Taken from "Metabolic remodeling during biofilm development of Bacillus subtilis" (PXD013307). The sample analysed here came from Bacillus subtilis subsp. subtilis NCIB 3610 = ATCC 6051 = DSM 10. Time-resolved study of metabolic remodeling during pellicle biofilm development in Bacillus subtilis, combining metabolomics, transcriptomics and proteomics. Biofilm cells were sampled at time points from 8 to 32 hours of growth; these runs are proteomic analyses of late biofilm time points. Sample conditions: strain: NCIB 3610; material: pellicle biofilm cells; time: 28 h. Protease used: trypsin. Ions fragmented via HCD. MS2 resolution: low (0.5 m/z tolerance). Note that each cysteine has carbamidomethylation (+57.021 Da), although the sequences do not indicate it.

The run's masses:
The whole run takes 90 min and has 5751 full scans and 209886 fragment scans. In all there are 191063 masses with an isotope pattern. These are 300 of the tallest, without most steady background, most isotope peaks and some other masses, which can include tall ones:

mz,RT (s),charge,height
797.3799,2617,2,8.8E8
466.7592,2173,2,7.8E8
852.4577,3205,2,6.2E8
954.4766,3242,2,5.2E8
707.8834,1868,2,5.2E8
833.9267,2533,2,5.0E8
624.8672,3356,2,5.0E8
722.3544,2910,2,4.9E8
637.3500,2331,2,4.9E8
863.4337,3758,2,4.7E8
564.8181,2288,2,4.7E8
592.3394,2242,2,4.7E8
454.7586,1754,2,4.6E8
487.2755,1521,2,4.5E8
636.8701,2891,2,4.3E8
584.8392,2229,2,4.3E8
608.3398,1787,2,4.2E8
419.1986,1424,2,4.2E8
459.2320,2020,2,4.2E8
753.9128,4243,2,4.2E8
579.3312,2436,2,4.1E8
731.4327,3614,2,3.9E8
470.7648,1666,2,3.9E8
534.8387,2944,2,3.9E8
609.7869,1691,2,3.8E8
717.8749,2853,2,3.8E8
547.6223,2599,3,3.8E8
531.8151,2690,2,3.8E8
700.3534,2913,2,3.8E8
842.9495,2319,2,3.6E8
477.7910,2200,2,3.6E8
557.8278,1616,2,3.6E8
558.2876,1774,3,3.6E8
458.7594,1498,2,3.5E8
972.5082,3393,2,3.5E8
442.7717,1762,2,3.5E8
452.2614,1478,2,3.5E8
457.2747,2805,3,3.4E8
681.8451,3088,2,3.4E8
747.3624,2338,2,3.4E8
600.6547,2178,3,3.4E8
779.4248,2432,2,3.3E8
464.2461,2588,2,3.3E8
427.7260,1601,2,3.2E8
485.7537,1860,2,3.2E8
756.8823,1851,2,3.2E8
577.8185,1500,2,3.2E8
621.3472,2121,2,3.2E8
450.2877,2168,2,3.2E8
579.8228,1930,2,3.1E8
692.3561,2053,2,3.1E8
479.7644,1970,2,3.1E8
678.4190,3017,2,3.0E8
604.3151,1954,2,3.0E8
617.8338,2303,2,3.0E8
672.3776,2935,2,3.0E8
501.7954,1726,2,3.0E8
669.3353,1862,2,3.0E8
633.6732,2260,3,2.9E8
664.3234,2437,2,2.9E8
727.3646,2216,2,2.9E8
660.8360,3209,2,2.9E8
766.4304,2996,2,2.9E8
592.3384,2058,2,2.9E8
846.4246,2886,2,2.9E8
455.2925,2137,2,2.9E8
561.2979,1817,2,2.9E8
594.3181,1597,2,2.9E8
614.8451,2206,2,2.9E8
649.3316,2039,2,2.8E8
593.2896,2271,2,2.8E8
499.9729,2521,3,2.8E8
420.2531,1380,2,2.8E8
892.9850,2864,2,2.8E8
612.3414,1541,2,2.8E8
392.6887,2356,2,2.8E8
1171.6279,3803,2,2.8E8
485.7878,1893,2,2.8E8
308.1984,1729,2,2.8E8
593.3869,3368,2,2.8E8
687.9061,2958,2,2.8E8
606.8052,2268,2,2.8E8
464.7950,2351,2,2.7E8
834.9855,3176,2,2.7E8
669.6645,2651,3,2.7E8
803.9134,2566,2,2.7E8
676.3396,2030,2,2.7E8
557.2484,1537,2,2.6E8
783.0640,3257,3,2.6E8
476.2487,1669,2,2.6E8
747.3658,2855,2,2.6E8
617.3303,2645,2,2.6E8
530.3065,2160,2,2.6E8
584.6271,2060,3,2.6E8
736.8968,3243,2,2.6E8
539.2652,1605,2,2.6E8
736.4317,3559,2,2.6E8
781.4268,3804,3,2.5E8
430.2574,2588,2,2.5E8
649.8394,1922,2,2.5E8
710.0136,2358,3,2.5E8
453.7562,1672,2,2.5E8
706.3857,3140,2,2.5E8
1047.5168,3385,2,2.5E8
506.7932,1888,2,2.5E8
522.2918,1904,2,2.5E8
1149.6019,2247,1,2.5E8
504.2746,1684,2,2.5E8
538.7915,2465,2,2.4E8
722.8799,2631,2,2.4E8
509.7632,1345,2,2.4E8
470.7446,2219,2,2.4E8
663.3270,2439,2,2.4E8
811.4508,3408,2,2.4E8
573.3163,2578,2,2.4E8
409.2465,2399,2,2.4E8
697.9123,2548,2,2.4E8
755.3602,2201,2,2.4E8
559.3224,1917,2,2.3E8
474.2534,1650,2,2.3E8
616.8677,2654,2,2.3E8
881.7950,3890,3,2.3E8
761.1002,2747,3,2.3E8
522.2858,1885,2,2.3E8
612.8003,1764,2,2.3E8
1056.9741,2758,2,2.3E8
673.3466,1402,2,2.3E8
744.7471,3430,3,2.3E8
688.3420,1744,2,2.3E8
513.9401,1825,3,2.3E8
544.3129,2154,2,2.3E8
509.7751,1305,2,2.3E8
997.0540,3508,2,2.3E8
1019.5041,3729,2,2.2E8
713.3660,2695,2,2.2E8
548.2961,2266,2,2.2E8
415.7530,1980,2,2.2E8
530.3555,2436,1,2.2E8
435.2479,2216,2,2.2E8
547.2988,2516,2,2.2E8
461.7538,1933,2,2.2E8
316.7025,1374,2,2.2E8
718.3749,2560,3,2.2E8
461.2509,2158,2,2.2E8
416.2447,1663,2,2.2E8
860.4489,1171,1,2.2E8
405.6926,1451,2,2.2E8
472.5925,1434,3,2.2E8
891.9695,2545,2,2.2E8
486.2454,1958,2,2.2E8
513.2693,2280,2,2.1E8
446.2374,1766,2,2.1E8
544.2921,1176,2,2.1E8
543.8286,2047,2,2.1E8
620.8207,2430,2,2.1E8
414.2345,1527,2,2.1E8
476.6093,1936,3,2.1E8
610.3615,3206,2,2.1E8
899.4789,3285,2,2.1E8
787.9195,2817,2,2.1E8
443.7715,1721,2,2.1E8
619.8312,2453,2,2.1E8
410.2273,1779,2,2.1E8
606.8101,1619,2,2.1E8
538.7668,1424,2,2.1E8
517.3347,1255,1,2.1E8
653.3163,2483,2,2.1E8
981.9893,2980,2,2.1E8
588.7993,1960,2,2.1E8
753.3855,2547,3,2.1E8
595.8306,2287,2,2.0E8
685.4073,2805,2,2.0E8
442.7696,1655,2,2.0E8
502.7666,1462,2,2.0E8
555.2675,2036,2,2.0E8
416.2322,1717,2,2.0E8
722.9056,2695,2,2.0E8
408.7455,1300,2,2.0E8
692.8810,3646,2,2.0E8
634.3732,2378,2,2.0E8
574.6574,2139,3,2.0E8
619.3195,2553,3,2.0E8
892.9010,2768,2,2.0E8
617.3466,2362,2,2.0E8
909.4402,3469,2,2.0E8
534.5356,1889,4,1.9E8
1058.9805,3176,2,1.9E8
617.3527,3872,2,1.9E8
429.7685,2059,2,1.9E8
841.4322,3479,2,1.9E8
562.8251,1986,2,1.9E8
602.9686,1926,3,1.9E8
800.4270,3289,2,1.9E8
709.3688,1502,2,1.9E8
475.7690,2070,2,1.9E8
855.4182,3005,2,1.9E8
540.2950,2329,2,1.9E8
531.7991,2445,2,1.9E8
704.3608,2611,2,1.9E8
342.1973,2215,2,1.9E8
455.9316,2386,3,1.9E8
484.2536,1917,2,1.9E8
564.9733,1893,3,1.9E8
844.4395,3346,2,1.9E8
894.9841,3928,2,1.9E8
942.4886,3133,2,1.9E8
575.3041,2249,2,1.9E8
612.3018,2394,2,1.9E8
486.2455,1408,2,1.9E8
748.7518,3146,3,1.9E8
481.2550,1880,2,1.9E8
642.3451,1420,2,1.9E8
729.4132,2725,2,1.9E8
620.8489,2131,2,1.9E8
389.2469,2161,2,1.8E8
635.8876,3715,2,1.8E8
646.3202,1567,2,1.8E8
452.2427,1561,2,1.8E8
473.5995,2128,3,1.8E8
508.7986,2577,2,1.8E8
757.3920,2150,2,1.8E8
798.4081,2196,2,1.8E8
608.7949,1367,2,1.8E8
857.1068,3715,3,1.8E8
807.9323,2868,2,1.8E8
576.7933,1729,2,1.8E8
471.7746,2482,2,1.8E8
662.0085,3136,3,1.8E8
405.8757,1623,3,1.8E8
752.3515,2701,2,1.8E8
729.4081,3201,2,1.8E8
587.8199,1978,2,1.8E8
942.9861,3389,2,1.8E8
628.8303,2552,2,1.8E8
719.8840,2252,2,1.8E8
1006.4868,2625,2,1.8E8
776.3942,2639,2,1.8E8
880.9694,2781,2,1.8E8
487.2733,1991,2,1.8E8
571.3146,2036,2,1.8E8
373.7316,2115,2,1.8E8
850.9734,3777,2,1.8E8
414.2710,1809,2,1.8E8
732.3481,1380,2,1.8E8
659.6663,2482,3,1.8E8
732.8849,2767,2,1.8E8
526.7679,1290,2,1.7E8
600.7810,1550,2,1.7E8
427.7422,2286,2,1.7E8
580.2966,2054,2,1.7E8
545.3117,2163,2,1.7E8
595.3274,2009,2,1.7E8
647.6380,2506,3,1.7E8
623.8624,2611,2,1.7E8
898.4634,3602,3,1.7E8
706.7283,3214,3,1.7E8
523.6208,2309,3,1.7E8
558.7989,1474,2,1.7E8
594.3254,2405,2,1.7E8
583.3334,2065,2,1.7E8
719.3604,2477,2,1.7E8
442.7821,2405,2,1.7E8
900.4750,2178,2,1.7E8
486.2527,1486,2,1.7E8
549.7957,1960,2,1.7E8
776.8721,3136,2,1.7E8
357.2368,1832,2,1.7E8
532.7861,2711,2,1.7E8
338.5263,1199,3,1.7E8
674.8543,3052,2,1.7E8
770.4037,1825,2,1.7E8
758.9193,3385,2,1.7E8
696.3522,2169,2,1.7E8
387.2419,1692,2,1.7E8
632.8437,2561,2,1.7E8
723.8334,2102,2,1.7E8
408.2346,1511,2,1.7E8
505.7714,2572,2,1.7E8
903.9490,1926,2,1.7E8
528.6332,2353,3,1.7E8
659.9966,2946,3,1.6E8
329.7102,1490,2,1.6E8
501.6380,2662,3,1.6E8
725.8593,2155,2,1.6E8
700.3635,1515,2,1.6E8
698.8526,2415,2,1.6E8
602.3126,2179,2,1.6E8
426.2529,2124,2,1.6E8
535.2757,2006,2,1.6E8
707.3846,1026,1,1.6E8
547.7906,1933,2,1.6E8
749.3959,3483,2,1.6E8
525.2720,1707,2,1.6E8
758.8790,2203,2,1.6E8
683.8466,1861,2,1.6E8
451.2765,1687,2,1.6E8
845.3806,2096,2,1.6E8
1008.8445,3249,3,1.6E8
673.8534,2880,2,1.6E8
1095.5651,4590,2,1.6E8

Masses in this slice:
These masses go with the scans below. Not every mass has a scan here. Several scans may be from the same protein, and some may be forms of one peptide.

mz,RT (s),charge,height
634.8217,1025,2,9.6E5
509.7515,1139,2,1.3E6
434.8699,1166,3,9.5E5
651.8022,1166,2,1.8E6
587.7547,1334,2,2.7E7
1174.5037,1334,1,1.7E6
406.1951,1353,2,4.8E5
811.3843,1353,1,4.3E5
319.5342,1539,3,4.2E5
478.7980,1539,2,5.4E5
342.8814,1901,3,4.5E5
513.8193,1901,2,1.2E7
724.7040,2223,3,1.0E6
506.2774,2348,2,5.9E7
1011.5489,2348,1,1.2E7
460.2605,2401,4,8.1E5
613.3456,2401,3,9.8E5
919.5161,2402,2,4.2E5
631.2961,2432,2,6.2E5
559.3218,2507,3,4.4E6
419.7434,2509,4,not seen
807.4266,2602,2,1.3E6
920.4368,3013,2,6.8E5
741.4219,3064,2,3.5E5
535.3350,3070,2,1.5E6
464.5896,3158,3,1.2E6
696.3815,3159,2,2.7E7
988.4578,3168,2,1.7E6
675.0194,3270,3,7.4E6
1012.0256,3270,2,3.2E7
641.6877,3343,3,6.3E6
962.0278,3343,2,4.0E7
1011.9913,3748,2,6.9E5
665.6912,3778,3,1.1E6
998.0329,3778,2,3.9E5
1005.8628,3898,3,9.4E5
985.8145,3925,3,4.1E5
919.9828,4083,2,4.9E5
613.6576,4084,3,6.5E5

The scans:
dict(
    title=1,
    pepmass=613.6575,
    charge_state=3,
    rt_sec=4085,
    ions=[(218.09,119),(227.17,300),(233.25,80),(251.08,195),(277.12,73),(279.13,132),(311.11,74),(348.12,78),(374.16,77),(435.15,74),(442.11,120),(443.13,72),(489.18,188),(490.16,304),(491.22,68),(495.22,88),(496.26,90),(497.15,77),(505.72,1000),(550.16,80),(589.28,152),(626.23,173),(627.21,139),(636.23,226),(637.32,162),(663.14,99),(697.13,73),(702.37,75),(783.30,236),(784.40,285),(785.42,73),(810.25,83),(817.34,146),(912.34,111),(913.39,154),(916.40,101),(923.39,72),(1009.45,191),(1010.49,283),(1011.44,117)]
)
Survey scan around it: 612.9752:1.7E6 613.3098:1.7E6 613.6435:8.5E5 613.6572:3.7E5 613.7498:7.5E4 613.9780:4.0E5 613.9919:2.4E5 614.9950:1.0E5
Annotation: 348.12 a3 | 490.16 y4 | 491.22 y4 isotope | 589.28 y5 | 626.23 b11++ | 663.14 b6 | 697.13 y12++ | 702.37 y6 | 783.30 b14++ | 810.25 b7 | 817.34 y7 | 916.40 y8 | 923.39 b8
Proposed sequence: FLDATDFIVDLVSQQK 99%

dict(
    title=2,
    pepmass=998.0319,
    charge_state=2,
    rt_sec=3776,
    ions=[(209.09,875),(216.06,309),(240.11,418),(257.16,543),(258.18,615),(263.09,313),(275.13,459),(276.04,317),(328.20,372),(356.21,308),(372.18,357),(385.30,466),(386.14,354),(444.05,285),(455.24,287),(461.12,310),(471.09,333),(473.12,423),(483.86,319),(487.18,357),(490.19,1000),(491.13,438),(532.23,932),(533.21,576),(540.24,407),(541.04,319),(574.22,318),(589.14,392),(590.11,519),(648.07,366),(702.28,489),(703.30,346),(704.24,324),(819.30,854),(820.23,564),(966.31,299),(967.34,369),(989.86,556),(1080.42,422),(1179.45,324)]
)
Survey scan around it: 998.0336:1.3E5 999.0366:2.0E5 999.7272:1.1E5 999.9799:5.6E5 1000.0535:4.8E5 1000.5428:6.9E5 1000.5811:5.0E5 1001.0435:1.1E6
Against scan 1, the neutral mass is about 156.10 Da heavier. Recurring here: that scan's y4 and y6. Shifted by that mass: that scan's b6 to 819.30 (b7 here), b7 to 966.31 (b8 here).
Annotation: 257.16 y2-H2O | 275.13 y2 | 483.86 b8++ | 490.19 y4 | 491.13 y4 isotope | 532.23 b4 | 589.14 y5 or y10++ | 702.28 y6 | 819.30 b7 | 820.23 b7 isotope | 966.31 b8
Proposed sequence: RFLDATDFIVDLVSQQK 99%

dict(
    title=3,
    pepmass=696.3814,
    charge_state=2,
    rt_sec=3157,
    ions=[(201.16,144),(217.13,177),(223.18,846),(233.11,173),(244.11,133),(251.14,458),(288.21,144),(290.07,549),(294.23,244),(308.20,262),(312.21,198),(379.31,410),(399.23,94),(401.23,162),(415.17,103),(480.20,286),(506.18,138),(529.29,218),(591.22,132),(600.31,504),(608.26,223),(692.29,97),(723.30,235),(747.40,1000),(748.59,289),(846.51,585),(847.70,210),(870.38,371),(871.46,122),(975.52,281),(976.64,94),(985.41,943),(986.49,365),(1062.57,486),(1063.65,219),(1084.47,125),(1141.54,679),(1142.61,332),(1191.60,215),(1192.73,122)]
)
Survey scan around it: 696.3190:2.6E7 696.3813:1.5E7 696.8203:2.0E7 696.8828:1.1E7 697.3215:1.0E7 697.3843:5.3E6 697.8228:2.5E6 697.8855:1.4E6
Annotation: 201.16 b2 | 288.21 y2 | 312.21 b3-H2O | 399.23 b4-H2O | 401.23 y3 | 529.29 y4 | 600.31 y5 | 747.40 y6 | 748.59 y6 isotope | 846.51 y7 | 847.70 y7 isotope | 975.52 y8 | 976.64 y8 isotope | 1062.57 y9 | 1063.65 y9 isotope | 1191.60 y10 | 1192.73 y10 isotope
Proposed sequence: LSESEVFAQLIR 99%

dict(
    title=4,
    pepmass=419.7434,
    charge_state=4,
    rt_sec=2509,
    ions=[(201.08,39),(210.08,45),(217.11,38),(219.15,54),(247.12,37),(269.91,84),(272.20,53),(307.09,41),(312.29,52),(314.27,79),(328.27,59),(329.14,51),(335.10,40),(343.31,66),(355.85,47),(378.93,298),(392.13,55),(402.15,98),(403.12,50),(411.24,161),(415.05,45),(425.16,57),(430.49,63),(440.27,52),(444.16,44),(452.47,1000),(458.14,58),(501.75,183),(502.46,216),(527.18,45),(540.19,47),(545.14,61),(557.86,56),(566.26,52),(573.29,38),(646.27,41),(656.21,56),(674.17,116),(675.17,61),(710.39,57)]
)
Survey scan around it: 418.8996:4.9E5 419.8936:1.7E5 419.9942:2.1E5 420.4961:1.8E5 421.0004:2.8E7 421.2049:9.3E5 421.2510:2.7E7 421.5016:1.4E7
Annotation: 378.93 y6++ or b7-NH3++ | 444.16 y3 | 452.47 y7++ | 458.14 b4 | 501.75 y8++ | 527.18 b5-H2O | 545.14 b5 | 566.26 y9++ | 656.21 b6-H2O | 674.17 b6 or y11++
Proposed sequence: KLSESEVFAQLIRR 99%

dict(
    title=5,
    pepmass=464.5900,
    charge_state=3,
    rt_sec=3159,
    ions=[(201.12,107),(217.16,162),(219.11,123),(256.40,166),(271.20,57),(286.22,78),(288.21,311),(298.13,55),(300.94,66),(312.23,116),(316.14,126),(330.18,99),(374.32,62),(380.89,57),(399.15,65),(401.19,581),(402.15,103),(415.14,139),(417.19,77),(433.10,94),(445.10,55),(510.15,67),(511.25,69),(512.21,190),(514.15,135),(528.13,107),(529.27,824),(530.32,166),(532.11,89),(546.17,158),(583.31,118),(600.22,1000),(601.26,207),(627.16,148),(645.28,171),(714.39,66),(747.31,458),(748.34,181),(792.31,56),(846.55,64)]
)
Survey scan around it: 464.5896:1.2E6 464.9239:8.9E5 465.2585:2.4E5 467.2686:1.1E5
Same neutral mass as scan 3, in a different charge state and at about the same time. The peaks in common include that scan's b2, y2, y3, y4, y5, y6 and y7.
Annotation: 201.12 b2 | 271.20 y2-NH3 | 288.21 y2 | 300.94 y5++ | 312.23 b3-H2O | 330.18 b3 | 374.32 y6++ | 399.15 b4-H2O | 401.19 y3 | 402.15 y3 isotope | 417.19 b4 | 511.25 y4-H2O | 512.21 y4-NH3 | 528.13 b5-H2O | 529.27 y4 | 530.32 y4 isotope | 532.11 y9++ | 546.17 b5 | 583.31 y5-NH3 | 600.22 y5 | 601.26 y5 isotope | 627.16 b6-H2O | 645.28 b6 | 747.31 y6 | 748.34 y6 isotope | 792.31 b7 | 846.55 y7
Proposed sequence: LSESEVFAQLIR 99%

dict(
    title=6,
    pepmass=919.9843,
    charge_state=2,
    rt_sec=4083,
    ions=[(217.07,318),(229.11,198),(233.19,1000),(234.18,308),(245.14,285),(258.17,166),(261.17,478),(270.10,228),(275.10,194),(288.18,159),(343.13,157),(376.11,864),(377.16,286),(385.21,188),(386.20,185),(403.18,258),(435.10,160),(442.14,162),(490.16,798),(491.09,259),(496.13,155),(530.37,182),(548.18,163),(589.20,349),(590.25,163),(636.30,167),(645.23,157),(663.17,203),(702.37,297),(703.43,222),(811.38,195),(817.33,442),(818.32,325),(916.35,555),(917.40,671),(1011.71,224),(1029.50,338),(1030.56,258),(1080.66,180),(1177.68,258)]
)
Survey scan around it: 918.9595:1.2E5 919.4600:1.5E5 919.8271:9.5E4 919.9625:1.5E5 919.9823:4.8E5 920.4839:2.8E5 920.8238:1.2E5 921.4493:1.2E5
The same neutral mass as scan 1, in a different charge state and at about the same time. The peaks in common include that scan's b6, y4, y5, y6, y7 and y8.
Annotation: 233.19 a2 | 261.17 b2 | 275.10 y2 | 376.11 b3 | 377.16 b3 isotope | 385.21 y3-H2O | 403.18 y3 | 490.16 y4 | 491.09 y4 isotope | 548.18 b5 | 589.20 y5 | 590.25 y5 isotope | 645.23 b6-H2O | 663.17 b6 | 702.37 y6 | 817.33 y7 | 916.35 y8 | 1029.50 y9 | 1030.56 y9 isotope
Proposed sequence: FLDATDFIVDLVSQQK 99%

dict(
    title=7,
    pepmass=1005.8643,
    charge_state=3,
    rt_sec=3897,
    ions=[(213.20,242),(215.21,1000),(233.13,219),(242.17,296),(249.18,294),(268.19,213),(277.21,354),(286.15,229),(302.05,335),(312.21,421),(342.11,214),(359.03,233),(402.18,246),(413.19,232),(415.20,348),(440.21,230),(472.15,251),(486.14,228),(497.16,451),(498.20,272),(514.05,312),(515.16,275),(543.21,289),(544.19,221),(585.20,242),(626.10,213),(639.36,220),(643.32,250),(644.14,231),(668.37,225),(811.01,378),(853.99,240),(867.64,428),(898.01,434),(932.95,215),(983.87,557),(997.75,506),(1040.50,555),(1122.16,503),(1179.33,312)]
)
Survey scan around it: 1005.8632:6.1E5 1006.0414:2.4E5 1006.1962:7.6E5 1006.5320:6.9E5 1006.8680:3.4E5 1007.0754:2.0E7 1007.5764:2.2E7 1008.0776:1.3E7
Annotation: 215.21 b2 | 233.13 y2 | 286.15 b3 | 342.11 y6++ | 486.14 a6 | 514.05 b6 | 811.01 y7 | 853.99 y23+++ | 932.95 y17++ | 983.87 y18++ | 1040.50 y19++
Proposed sequence: TLAGNGFLYLTAPDELAEKAEQSHLLTL 90%

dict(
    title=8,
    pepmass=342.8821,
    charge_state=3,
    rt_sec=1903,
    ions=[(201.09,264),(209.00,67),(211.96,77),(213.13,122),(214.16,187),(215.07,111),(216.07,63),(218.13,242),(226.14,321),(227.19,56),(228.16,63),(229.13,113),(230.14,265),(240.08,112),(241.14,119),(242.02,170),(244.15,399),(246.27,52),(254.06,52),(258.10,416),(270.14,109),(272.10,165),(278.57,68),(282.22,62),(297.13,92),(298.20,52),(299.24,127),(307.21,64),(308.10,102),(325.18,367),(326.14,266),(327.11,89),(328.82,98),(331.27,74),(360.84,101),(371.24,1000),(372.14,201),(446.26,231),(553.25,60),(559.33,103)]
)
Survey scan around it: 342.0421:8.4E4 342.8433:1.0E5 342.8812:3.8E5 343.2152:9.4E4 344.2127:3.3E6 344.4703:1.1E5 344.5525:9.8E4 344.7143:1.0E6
Annotation: 201.09 y2-NH3 | 218.13 y2 | 226.14 b4-H2O++ or b4-NH3++ | 230.14 a2 | 240.08 b2-H2O | 241.14 b2-NH3 | 258.10 b2 | 282.22 b5-H2O++ | 328.82 y6++ | 331.27 y3 | 371.24 b3 | 372.14 b3 isotope | 446.26 y4 | 559.33 y5
Proposed sequence: RTLPLDIAK 99%

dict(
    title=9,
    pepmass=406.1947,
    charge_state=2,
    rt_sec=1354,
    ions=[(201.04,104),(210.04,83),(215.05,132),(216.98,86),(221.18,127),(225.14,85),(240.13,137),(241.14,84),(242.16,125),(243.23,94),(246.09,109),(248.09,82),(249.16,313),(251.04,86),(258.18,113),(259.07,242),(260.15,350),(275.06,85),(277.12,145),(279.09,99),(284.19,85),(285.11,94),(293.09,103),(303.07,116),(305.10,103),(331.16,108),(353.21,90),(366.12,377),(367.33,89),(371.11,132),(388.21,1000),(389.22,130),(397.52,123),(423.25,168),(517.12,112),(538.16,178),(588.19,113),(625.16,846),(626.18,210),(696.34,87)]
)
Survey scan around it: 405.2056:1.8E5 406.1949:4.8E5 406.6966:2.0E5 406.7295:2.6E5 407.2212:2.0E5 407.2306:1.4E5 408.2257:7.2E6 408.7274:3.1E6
Annotation: 242.16 y2-H2O | 246.09 a3 | 260.15 y2 | 371.11 b4-H2O | 423.25 y3 | 538.16 y4 | 625.16 y5 | 626.18 y5 isotope | 696.34 y6
Proposed sequence: DASDYIK 99%

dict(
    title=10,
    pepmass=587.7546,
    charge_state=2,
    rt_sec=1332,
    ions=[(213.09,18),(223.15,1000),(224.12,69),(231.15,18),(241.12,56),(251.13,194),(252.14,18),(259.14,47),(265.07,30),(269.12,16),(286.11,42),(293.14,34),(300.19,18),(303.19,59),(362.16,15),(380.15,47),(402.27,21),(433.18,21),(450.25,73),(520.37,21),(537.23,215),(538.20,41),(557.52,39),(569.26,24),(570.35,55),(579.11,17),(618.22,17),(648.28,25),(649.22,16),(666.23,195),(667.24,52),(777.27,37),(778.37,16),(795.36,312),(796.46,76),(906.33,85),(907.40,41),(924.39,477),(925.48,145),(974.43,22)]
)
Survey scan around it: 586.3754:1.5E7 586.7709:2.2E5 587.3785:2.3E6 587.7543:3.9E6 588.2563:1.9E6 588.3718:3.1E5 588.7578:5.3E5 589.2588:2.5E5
Annotation: 223.15 a2 | 251.13 b2 | 286.11 y2-NH3 | 303.19 y2 | 362.16 b3-H2O | 380.15 b3 | 433.18 y3-NH3 | 450.25 y3 | 537.23 y4 | 538.20 y4 isotope | 648.28 y5-H2O | 666.23 y5 | 667.24 y5 isotope | 777.27 y6-H2O | 795.36 y6 | 796.46 y6 isotope | 906.33 y7-H2O | 924.39 y7 | 925.48 y7 isotope
Proposed sequence: SYEEESFQR 99%

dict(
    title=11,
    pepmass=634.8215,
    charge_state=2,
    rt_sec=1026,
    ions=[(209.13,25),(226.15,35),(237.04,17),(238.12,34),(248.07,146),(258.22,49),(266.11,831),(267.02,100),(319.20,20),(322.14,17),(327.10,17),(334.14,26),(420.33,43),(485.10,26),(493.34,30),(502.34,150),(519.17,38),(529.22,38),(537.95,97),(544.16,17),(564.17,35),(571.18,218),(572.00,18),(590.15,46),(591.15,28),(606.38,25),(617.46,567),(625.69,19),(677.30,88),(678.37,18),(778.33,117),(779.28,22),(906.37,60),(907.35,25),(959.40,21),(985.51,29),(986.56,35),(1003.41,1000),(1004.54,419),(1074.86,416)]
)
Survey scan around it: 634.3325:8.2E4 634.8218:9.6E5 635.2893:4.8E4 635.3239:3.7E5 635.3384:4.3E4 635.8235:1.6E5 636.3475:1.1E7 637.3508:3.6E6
Annotation: 238.12 a3 | 248.07 b3-H2O | 266.11 b3 | 319.20 y3 | 420.33 y4 | 493.34 y10-H2O++ | 502.34 y10++ or y5-NH3 | 519.17 y5 | 537.95 y11++ | 564.17 a6 | 590.15 y6 | 606.38 y12++ | 677.30 y7 | 678.37 y7 isotope | 778.33 y8 | 779.28 y8 isotope | 906.37 y9 | 907.35 y9 isotope | 985.51 y10-H2O | 986.56 y10-NH3 | 1003.41 y10 | 1004.54 y10 isotope | 1074.86 y11
Proposed sequence: GHAPQTSAVTSGR 99%

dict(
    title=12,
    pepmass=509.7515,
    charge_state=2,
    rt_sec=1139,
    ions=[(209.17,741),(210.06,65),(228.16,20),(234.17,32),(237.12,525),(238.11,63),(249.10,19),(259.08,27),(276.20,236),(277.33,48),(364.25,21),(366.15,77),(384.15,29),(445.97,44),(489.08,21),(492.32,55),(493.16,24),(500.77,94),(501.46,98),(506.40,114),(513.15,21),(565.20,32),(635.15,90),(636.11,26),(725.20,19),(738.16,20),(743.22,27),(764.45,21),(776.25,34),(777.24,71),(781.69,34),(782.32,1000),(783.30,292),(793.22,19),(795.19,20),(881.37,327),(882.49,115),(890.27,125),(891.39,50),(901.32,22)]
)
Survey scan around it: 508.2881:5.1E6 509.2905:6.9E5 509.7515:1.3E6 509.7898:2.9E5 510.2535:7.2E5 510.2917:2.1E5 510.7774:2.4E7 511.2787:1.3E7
Annotation: 209.17 a2 | 237.12 b2 | 259.08 y2-NH3 | 276.20 y2 | 366.15 b3-H2O | 384.15 b3 | 500.77 prec-H2O++ | 501.46 prec-NH3++ | 506.40 y4 | 513.15 b4 | 635.15 y5 | 636.11 y5 isotope | 725.20 b6-H2O | 743.22 b6 | 764.45 y6-H2O | 782.32 y6 | 783.30 y6 isotope | 881.37 y7 | 882.49 y7 isotope
Proposed sequence: HVFETETR 99%

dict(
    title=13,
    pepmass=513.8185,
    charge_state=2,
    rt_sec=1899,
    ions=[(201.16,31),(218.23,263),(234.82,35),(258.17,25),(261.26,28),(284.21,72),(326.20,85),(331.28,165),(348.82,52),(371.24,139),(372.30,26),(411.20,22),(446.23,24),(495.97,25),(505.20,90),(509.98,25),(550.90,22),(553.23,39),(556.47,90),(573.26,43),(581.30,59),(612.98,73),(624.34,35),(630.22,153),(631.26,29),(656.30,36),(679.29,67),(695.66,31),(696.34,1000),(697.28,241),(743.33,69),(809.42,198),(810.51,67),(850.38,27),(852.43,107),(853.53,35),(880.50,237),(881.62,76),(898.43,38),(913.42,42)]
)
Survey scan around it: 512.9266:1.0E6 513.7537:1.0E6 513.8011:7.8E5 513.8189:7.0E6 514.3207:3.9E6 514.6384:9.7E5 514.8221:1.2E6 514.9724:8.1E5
Same neutral mass as scan 8, in a different charge state and at about the same time. Shared peaks include scan 8's b2, b3, y2, y3 and y4.
Annotation: 201.16 y2-NH3 | 218.23 y2 | 258.17 b2 | 331.28 y3 | 371.24 b3 | 372.30 b3 isotope | 446.23 y4 | 581.30 b5 | 656.30 y6 | 679.29 b6-NH3 | 696.34 b6 | 697.28 b6 isotope | 809.42 b7 | 810.51 b7 isotope | 852.43 y8-H2O or a8 | 880.50 b8 | 881.62 b8 isotope
Proposed sequence: RTLPLDIAK 99%

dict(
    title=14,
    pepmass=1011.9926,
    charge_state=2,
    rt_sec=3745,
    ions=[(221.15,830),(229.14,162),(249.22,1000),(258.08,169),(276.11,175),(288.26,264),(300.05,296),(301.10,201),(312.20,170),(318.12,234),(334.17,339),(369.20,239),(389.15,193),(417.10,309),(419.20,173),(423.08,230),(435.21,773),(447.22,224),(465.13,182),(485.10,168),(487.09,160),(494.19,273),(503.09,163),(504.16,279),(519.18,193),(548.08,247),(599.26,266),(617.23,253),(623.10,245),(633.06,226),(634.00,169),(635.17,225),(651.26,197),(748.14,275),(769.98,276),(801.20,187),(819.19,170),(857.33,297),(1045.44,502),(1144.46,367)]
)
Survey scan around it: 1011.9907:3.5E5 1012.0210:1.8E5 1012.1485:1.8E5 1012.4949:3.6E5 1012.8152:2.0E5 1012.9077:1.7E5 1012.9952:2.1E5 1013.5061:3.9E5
Annotation: 221.15 a2 | 249.22 b2 | 258.08 y2-H2O | 276.11 y2 | 417.10 b4-H2O | 423.08 y3 | 435.21 b4 | 494.19 y4 | 548.08 b5 | 617.23 b6-H2O | 623.10 y5 | 635.17 b6 | 857.33 y7 | 1144.46 y10
Proposed sequence: TFADLSFPSSLSFEAFEK 99%

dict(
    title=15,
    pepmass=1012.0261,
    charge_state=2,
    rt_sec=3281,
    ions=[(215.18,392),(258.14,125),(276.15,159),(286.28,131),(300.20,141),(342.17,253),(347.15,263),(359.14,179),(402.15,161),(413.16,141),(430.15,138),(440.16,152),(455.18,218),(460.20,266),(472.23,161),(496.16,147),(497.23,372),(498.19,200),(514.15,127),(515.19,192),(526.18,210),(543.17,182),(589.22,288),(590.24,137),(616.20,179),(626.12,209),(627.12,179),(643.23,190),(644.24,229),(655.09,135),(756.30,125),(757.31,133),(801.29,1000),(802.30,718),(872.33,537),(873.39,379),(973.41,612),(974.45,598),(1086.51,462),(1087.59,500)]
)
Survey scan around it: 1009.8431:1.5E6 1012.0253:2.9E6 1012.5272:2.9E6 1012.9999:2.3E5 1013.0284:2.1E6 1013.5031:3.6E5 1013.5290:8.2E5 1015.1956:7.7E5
Annotation: 215.18 b2 | 258.14 a3 | 276.15 y2 | 347.15 y3 | 440.16 b5-NH3 | 460.20 y4 | 496.16 b6-H2O | 497.23 b6-NH3 | 514.15 b6 | 589.22 y5 | 590.24 y5 isotope | 643.23 b7-H2O | 644.24 b7-NH3 | 756.30 b8-H2O | 757.31 b8-NH3 | 801.29 y7 | 872.33 y8 | 873.39 y8 isotope | 973.41 y9 | 1086.51 y10
Proposed sequence: TLAGNGFLYLTAPDELAEK 99%

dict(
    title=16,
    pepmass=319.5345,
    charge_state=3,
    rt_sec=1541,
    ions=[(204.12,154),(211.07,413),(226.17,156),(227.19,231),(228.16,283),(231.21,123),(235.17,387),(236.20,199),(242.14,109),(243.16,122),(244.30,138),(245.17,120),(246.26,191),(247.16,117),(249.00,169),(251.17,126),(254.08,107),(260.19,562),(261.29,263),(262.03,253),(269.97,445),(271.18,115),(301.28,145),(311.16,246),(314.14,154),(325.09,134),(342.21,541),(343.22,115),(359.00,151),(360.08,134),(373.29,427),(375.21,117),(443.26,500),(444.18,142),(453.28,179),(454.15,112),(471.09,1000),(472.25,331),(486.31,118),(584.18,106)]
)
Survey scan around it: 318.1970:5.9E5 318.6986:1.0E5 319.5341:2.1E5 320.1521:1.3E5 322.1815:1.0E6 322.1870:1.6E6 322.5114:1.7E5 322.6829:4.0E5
Annotation: 228.16 b2 | 243.16 y2-NH3 | 260.19 y2 | 342.21 b3 | 373.29 y3 | 443.26 y7++ | 453.28 b4-H2O | 486.31 y4
Proposed sequence: ARNELLLK 99%

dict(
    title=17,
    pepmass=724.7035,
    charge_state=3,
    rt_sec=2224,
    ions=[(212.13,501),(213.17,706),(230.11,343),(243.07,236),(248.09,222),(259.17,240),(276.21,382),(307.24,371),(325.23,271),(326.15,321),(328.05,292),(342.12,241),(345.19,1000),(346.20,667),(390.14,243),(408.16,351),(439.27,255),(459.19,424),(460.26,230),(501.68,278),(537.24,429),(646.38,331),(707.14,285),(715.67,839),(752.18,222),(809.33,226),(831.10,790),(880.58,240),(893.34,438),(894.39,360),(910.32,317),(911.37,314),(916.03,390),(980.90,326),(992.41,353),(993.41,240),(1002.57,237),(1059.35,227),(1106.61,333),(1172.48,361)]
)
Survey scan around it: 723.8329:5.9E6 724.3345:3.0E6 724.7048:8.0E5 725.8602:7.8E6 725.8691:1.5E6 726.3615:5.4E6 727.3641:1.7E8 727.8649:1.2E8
Annotation: 213.17 b2 | 328.05 y3-H2O | 342.12 b3 | 501.68 y12+++ or y8++ | 752.18 y12++ | 831.10 y14++ | 880.58 y15++ | 916.03 y16++ | 980.90 y17++ | 1002.57 y8
Proposed sequence: VLEAVSAFHTDERELEQAK 90%

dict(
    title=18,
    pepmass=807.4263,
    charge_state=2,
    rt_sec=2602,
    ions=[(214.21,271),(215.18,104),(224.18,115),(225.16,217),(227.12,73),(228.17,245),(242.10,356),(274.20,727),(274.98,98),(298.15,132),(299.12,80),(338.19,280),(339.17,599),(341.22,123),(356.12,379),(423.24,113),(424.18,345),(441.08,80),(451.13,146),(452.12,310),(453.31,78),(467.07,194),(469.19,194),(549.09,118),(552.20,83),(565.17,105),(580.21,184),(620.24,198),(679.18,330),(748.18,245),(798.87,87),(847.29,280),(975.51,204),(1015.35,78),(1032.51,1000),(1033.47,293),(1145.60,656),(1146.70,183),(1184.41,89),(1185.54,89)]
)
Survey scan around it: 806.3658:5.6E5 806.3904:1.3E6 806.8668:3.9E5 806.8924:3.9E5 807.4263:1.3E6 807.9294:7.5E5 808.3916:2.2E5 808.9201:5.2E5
Annotation: 214.21 a2 | 224.18 b2-H2O | 225.16 b2-NH3 | 242.10 b2 | 274.20 y2 | 338.19 b3-H2O | 339.17 b3-NH3 | 356.12 b3 | 424.18 y7++ | 451.13 b4-H2O | 452.12 b4-NH3 | 453.31 b4-NH3 isotope | 469.19 b4 | 549.09 y4 | 565.17 b5-NH3 | 620.24 y5 | 748.18 y6 | 847.29 y7 | 975.51 y8 | 1015.35 y9-NH3 | 1032.51 y9 | 1033.47 y9 isotope | 1145.60 y10 | 1146.70 y10 isotope
Proposed sequence: QLNILGQVQACDVR 99%

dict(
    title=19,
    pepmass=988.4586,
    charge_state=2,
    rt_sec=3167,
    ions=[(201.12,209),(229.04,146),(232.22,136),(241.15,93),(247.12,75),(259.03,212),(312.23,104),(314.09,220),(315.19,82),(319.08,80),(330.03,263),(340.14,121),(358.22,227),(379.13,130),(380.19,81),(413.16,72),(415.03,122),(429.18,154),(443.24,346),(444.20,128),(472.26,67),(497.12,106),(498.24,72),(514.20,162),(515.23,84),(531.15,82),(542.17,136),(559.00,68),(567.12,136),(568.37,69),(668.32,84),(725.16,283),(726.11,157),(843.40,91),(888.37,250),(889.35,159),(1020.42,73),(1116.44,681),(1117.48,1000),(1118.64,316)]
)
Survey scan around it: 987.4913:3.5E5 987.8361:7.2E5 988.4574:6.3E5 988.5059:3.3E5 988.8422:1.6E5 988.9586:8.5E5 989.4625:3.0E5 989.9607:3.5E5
Annotation: 232.22 y2 | 314.09 b3 | 379.13 y3 | 443.24 b4 | 444.20 b4 isotope | 514.20 a5 | 542.17 b5 | 559.00 y10++ | 567.12 y5 | 668.32 y6 | 725.16 y7 | 726.11 y7 isotope | 843.40 b8-NH3 | 888.37 y8 | 889.35 y8 isotope | 1116.44 y10
Proposed sequence: LAEEVFGNPMYGTGMFGR 99%

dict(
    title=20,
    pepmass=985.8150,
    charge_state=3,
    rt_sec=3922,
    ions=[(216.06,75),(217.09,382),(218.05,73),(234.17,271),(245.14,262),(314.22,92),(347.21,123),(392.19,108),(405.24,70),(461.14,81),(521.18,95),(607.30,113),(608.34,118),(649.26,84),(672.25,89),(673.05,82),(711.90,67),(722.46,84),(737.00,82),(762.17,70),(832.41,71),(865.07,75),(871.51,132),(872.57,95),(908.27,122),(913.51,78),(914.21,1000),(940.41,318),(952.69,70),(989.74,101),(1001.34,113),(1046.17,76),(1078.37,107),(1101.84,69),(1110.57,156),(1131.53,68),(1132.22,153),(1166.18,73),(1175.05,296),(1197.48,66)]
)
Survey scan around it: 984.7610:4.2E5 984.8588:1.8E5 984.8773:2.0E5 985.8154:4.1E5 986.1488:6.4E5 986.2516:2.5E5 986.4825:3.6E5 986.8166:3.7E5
Annotation: 216.06 y2-H2O | 217.09 b2 | 234.17 y2 | 314.22 b3 | 347.21 y3 | 461.14 b4 | 607.30 y5 | 608.34 b5 | 672.25 y11++ | 722.46 y6 | 737.00 y12++ | 832.41 y21+++ | 871.51 y15++ | 914.21 y23+++ | 940.41 y16++ | 989.74 y17++ | 1046.17 y18++ | 1078.37 y9 | 1175.05 b20++ or y20++ | 1197.48 b10-NH3
Proposed sequence: TDPFFEQLVHGVLEHQDQLDEMISK 99%

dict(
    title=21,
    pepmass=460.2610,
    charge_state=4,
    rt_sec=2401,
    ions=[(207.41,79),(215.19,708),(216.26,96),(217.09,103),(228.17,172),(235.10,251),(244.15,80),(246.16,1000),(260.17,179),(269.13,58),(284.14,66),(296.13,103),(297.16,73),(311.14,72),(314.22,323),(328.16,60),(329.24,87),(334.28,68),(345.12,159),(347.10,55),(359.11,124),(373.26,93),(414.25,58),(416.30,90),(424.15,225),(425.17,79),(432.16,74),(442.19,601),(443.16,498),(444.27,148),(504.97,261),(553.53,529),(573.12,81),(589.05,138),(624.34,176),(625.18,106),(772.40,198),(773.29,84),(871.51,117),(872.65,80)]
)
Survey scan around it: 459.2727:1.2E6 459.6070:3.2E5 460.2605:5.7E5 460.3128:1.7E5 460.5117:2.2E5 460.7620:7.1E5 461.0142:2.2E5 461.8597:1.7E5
Annotation: 215.19 b2 | 244.15 a3 | 260.17 y2 | 296.13 b6++ | 373.26 y3 | 432.16 a5 | 442.19 b5-H2O | 444.27 y4 | 504.97 y10++ | 553.53 y11++ | 589.05 y12++ | 624.34 y13++ | 772.40 y8 | 773.29 y8 isotope | 871.51 y9 | 872.65 y9 isotope
Proposed sequence: LTGTSMAAPHVSGALALIK 99%

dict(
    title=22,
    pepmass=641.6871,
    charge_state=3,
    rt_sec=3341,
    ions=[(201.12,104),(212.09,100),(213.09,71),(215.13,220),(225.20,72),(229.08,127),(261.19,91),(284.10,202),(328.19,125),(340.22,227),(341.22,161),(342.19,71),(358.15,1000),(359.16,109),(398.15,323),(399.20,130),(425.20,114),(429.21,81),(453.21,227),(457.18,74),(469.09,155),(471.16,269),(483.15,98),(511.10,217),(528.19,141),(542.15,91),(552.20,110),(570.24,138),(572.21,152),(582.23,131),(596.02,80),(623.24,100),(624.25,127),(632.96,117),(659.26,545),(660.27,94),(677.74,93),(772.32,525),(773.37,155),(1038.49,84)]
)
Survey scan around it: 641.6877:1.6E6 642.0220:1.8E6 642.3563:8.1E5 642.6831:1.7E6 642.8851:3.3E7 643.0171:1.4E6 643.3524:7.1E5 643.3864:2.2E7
Annotation: 215.13 a2 | 225.20 b2-H2O | 261.19 y2 | 358.15 y3 | 359.16 y3 isotope | 398.15 b8++ | 453.21 y4-H2O or b4-H2O | 471.16 y4 or b4 | 552.20 b5-H2O | 570.24 b5 | 572.21 y5 | 623.24 b6-H2O | 632.96 b12++ or y12-H2O++ | 659.26 y6 | 660.27 y6 isotope | 677.74 y13++ | 772.32 y7 | 773.37 y7 isotope | 1038.49 b10
Proposed sequence: EIDLVAPGENILSTLPNK 90%

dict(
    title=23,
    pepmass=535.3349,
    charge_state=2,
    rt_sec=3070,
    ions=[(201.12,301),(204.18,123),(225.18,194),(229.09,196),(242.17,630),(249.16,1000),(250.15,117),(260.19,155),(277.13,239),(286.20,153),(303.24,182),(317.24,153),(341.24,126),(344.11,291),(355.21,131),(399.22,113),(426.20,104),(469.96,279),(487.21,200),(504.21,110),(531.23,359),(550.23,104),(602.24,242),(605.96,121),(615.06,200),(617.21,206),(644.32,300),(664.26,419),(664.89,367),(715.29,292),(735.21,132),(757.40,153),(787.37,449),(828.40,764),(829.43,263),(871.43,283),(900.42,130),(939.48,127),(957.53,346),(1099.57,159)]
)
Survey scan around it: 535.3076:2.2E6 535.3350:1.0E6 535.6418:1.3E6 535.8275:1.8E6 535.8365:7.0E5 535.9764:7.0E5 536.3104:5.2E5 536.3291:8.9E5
Annotation: 204.18 y2 | 225.18 b2-NH3 | 242.17 b2 | 317.24 y3 | 355.21 b3 | 487.21 y5 | 602.24 y6 | 715.29 y7 | 828.40 y8 | 829.43 y8 isotope | 939.48 y9-NH3
Proposed sequence: IQLIDGLLGK 99%

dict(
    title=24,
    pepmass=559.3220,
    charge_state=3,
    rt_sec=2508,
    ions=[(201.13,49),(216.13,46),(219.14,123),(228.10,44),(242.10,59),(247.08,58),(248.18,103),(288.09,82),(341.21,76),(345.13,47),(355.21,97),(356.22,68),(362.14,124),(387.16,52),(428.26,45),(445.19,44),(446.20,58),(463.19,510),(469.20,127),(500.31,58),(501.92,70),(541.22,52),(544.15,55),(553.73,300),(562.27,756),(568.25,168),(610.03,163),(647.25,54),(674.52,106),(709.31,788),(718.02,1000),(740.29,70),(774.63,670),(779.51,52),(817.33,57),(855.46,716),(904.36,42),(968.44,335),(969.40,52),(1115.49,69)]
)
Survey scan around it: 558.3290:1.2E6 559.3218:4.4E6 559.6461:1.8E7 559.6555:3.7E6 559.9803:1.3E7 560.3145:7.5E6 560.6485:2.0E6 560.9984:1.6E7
Annotation: 242.10 b2 | 387.16 b7++ | 501.92 y8++ | 553.73 prec-H2O+++ | 610.03 y10++ | 674.52 y11++ or b6 | 718.02 y12++ | 774.63 y13++
Proposed sequence: KLSESEVFAQLIRR 90%

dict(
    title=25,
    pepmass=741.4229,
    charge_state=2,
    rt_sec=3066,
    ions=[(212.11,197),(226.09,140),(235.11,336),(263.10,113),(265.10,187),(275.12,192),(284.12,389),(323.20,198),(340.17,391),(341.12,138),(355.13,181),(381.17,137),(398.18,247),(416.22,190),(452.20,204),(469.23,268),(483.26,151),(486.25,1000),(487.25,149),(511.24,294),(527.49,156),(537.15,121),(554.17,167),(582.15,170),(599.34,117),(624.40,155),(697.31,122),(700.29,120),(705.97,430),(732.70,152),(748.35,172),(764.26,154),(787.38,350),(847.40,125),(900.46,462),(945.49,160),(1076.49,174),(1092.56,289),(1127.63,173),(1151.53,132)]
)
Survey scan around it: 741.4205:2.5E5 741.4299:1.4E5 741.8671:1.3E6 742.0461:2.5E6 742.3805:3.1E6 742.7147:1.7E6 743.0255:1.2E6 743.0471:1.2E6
Annotation: 226.09 b3 | 275.12 y2 | 355.13 b4 | 452.20 b5-NH3 | 469.23 b5 or y4-NH3 | 486.25 y4 | 487.25 y4 isotope | 554.17 a6 | 582.15 b6 | 599.34 y5 | 700.29 y6 | 705.97 y13++ | 764.26 b8-H2O | 787.38 y7 | 900.46 y8 | 1076.49 b11-NH3 | 1127.63 y10
Proposed sequence: APGENILSTLPNKK 99%

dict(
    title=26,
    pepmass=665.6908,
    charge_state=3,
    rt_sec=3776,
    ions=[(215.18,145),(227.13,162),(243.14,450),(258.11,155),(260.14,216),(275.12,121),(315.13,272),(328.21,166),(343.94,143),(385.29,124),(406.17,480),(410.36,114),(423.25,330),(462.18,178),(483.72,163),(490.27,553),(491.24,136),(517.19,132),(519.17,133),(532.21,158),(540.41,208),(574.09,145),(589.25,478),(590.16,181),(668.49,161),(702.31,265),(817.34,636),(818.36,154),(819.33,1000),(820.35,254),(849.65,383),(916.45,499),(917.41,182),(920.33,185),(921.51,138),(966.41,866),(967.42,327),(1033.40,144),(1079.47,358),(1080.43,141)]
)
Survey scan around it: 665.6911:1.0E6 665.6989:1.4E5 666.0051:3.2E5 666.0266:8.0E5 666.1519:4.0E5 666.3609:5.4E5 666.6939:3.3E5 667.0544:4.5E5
The same neutral mass as scan 2, at another charge and at about the same time. Recurring here: scan 2's b4, b7, b8, b8++, y2, y4 and y6.
Annotation: 258.11 y2-NH3 | 275.12 y2 | 410.36 b7++ | 483.72 b8++ | 490.27 y4 | 491.24 y4 isotope | 532.21 b4 | 540.41 b9++ | 589.25 y5 | 590.16 y5 isotope | 702.31 y6 | 817.34 y7 | 818.36 y7 isotope | 819.33 b7 | 820.35 b7 isotope | 916.45 y8 | 917.41 y8 isotope | 920.33 y16++ | 966.41 b8 | 967.42 b8 isotope | 1079.47 b9 | 1080.43 b9 isotope
Proposed sequence: RFLDATDFIVDLVSQQK 99%

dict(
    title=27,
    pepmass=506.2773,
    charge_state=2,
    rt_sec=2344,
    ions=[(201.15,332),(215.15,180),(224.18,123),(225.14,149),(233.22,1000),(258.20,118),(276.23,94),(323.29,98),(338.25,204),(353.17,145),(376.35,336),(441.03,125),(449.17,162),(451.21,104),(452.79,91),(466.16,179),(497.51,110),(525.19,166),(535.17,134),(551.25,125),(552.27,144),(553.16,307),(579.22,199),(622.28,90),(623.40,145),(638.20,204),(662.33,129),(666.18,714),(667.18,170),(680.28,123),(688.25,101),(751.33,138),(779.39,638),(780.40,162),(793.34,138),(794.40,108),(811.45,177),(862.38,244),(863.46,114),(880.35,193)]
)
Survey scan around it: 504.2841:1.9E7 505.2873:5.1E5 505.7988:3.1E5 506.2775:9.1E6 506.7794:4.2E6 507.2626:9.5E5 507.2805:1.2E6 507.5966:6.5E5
Annotation: 201.15 b2 | 215.15 y2-H2O | 233.22 y2 | 497.51 prec-H2O++ | 535.17 b5-H2O | 553.16 b5 | 666.18 b6 | 667.18 b6 isotope | 779.39 b7 | 780.40 b7 isotope | 811.45 y7 | 862.38 b8-H2O | 863.46 b8-H2O isotope | 880.35 b8
Proposed sequence: AEQSHLLTL 99%

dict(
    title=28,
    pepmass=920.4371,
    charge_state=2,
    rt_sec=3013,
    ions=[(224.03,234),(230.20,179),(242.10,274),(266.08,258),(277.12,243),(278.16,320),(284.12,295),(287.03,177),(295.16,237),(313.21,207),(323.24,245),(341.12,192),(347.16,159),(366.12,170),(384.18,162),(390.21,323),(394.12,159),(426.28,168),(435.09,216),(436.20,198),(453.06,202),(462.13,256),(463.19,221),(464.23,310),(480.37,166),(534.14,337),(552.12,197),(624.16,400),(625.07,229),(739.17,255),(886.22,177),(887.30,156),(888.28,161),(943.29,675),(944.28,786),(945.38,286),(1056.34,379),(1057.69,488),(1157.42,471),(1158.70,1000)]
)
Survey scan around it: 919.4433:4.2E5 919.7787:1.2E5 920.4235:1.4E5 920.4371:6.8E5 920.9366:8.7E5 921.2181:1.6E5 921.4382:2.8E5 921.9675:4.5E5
Annotation: 278.16 y2 | 287.03 b4 | 366.12 b5-H2O | 384.18 b5 | 453.06 b6-H2O | 464.23 y4 | 552.12 b7-H2O | 624.16 y5 | 739.17 y6 | 886.22 y7 | 943.29 y8 | 1056.34 y9 | 1157.42 y10
Proposed sequence: SAAGPSVLTLGFDCGEMK 99%

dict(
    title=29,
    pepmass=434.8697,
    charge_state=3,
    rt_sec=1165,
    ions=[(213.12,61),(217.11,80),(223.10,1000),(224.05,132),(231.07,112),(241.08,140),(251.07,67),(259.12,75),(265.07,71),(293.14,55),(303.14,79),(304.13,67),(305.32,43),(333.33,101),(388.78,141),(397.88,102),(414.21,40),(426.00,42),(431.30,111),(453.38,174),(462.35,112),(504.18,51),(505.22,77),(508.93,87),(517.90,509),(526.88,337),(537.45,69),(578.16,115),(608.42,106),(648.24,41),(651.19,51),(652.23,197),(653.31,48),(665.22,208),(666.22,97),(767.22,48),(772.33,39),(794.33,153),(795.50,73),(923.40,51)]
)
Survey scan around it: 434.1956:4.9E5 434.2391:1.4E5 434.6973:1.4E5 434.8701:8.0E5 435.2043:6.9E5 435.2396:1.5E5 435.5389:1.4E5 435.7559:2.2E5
Compared with scan 10, the neutral mass is about 128.09 Da heavier. Shared peaks include scan 10's b2. Moved by the same mass: scan 10's y2 to 431.30 (y3 here), y3 to 578.16 (y4 here), y4 to 665.22 (y5 here), y5 to 794.33 (y6 here), y6 to 923.40 (y7 here).
Annotation: 223.10 a2 | 251.07 b2 | 303.14 y2 | 333.33 y5++ | 388.78 y6-H2O++ | 397.88 y6++ | 414.21 y3-NH3 | 431.30 y3 | 453.38 y7-H2O++ | 462.35 y7++ | 508.93 b4 | 517.90 y8-H2O++ | 526.88 y8++ | 578.16 y4 | 608.42 y9++ | 648.24 y5-NH3 | 665.22 y5 | 666.22 y5 isotope | 794.33 y6 | 795.50 y6 isotope | 923.40 y7
Proposed sequence: SYEEESFQRK 99%

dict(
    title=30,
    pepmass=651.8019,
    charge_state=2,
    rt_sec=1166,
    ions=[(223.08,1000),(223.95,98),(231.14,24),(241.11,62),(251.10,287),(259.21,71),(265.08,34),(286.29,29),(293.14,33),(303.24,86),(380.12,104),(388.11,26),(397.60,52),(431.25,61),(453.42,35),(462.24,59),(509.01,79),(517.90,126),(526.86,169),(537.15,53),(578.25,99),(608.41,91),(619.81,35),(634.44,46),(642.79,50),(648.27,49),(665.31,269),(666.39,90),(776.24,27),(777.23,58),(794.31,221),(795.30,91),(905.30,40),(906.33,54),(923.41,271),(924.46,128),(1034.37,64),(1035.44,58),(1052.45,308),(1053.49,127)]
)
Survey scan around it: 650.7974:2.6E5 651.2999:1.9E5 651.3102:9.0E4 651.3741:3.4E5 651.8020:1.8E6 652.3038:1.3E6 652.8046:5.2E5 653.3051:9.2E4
Same neutral mass as scan 29, in a different charge state and at about the same time. Recurring here: scan 29's y4, y5, y6, y6++, y7, y7++, y8++ and y9++.
Annotation: 223.08 a2 | 251.10 b2 | 303.24 y2 | 380.12 b3 | 397.60 y6++ | 431.25 y3 | 462.24 y7++ | 509.01 b4 | 517.90 y8-H2O++ | 526.86 y8++ | 578.25 y4 | 608.41 y9++ | 642.79 prec-H2O++ | 648.27 y5-NH3 | 665.31 y5 | 666.39 y5 isotope | 794.31 y6 | 795.30 y6 isotope | 906.33 y7-NH3 | 923.41 y7 | 924.46 y7 isotope | 1034.37 y8-H2O | 1052.45 y8 | 1053.49 y8 isotope
Proposed sequence: SYEEESFQRK 99%

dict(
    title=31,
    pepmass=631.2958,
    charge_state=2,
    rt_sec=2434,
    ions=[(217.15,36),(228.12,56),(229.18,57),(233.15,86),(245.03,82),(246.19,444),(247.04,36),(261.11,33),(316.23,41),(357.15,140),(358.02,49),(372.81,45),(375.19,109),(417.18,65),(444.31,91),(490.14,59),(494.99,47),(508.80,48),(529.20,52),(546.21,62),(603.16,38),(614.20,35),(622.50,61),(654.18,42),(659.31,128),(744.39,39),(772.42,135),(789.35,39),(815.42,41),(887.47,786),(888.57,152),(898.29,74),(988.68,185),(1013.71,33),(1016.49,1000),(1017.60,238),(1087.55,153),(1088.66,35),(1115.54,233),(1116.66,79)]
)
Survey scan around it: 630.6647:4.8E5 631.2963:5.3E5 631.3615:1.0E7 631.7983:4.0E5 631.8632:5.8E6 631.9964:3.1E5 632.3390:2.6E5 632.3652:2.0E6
Annotation: 228.12 y2-H2O | 229.18 y2-NH3 | 246.19 y2 | 622.50 prec-H2O++ | 654.18 y6 | 898.29 y8 | 1013.71 y9 | 1016.49 b9 | 1017.60 b9 isotope | 1087.55 b10 | 1088.66 b10 isotope
Proposed sequence: FTDPFSYSAAR 98%

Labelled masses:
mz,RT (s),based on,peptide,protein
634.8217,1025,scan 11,GHAPQTSAVTSGR,albE
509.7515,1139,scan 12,HVFETETR,albE
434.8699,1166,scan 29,SYEEESFQRK,isp
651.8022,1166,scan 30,SYEEESFQRK,isp
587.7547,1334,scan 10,SYEEESFQR,isp
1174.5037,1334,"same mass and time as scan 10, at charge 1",SYEEESFQR,isp
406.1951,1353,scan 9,DASDYIK,albE
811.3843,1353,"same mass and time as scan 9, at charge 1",DASDYIK,albE
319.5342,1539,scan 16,ARNELLLK,albE
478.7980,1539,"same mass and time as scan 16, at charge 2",ARNELLLK,albE
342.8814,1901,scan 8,RTLPLDIAK,isp
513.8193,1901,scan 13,RTLPLDIAK,isp
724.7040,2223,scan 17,VLEAVSAFHTDERELEQAK,albE
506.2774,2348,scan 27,AEQSHLLTL,isp
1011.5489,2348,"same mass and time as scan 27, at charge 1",AEQSHLLTL,isp
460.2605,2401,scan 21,LTGTSMAAPHVSGALALIK,isp
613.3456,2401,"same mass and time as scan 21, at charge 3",LTGTSMAAPHVSGALALIK,isp
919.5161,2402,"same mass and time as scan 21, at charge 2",LTGTSMAAPHVSGALALIK,isp
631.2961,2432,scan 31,FTDPFSYSAAR,albE
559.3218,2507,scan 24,KLSESEVFAQLIRR,isp
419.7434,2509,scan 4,KLSESEVFAQLIRR,isp
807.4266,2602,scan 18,QLNILGQVQACDVR,albE
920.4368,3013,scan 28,SAAGPSVLTLGFDCGEMK,albE
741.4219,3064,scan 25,APGENILSTLPNKK,isp
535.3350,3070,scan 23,IQLIDGLLGK,albE
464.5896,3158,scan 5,LSESEVFAQLIR,isp
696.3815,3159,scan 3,LSESEVFAQLIR,isp
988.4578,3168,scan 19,LAEEVFGNPMYGTGMFGR,albE
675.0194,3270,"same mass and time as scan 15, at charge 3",TLAGNGFLYLTAPDELAEK,isp
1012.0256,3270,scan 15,TLAGNGFLYLTAPDELAEK,isp
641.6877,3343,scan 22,EIDLVAPGENILSTLPNK,isp
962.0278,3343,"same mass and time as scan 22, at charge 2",EIDLVAPGENILSTLPNK,isp
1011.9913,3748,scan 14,TFADLSFPSSLSFEAFEK,albE
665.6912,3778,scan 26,RFLDATDFIVDLVSQQK,albE
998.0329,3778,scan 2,RFLDATDFIVDLVSQQK,albE
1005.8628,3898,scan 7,TLAGNGFLYLTAPDELAEKAEQSHLLTL,isp
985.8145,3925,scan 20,TDPFFEQLVHGVLEHQDQLDEMISK,nusB
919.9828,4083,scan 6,FLDATDFIVDLVSQQK,albE
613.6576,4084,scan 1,FLDATDFIVDLVSQQK,albE

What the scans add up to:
- Scans 1, 2, 6, 9, 11, 12, 14, 16, 17, 18, 19, 23, 26, 28 and 31: 13 peptides of Antilisterial bacteriocin subtilosin biosynthesis protein AlbE (albE, P71007). These scans cover residues 96-121, 126-154, 165-208, 214-256 and 305-323 of its 386 residues.
- Scans 3, 4, 5, 7, 8, 10, 13, 15, 21, 22, 24, 25, 27, 29 and 30: 11 peptides of Major intracellular serine protease (isp, P11018). These scans cover residues 220-238 and 242-319 of its 319 residues.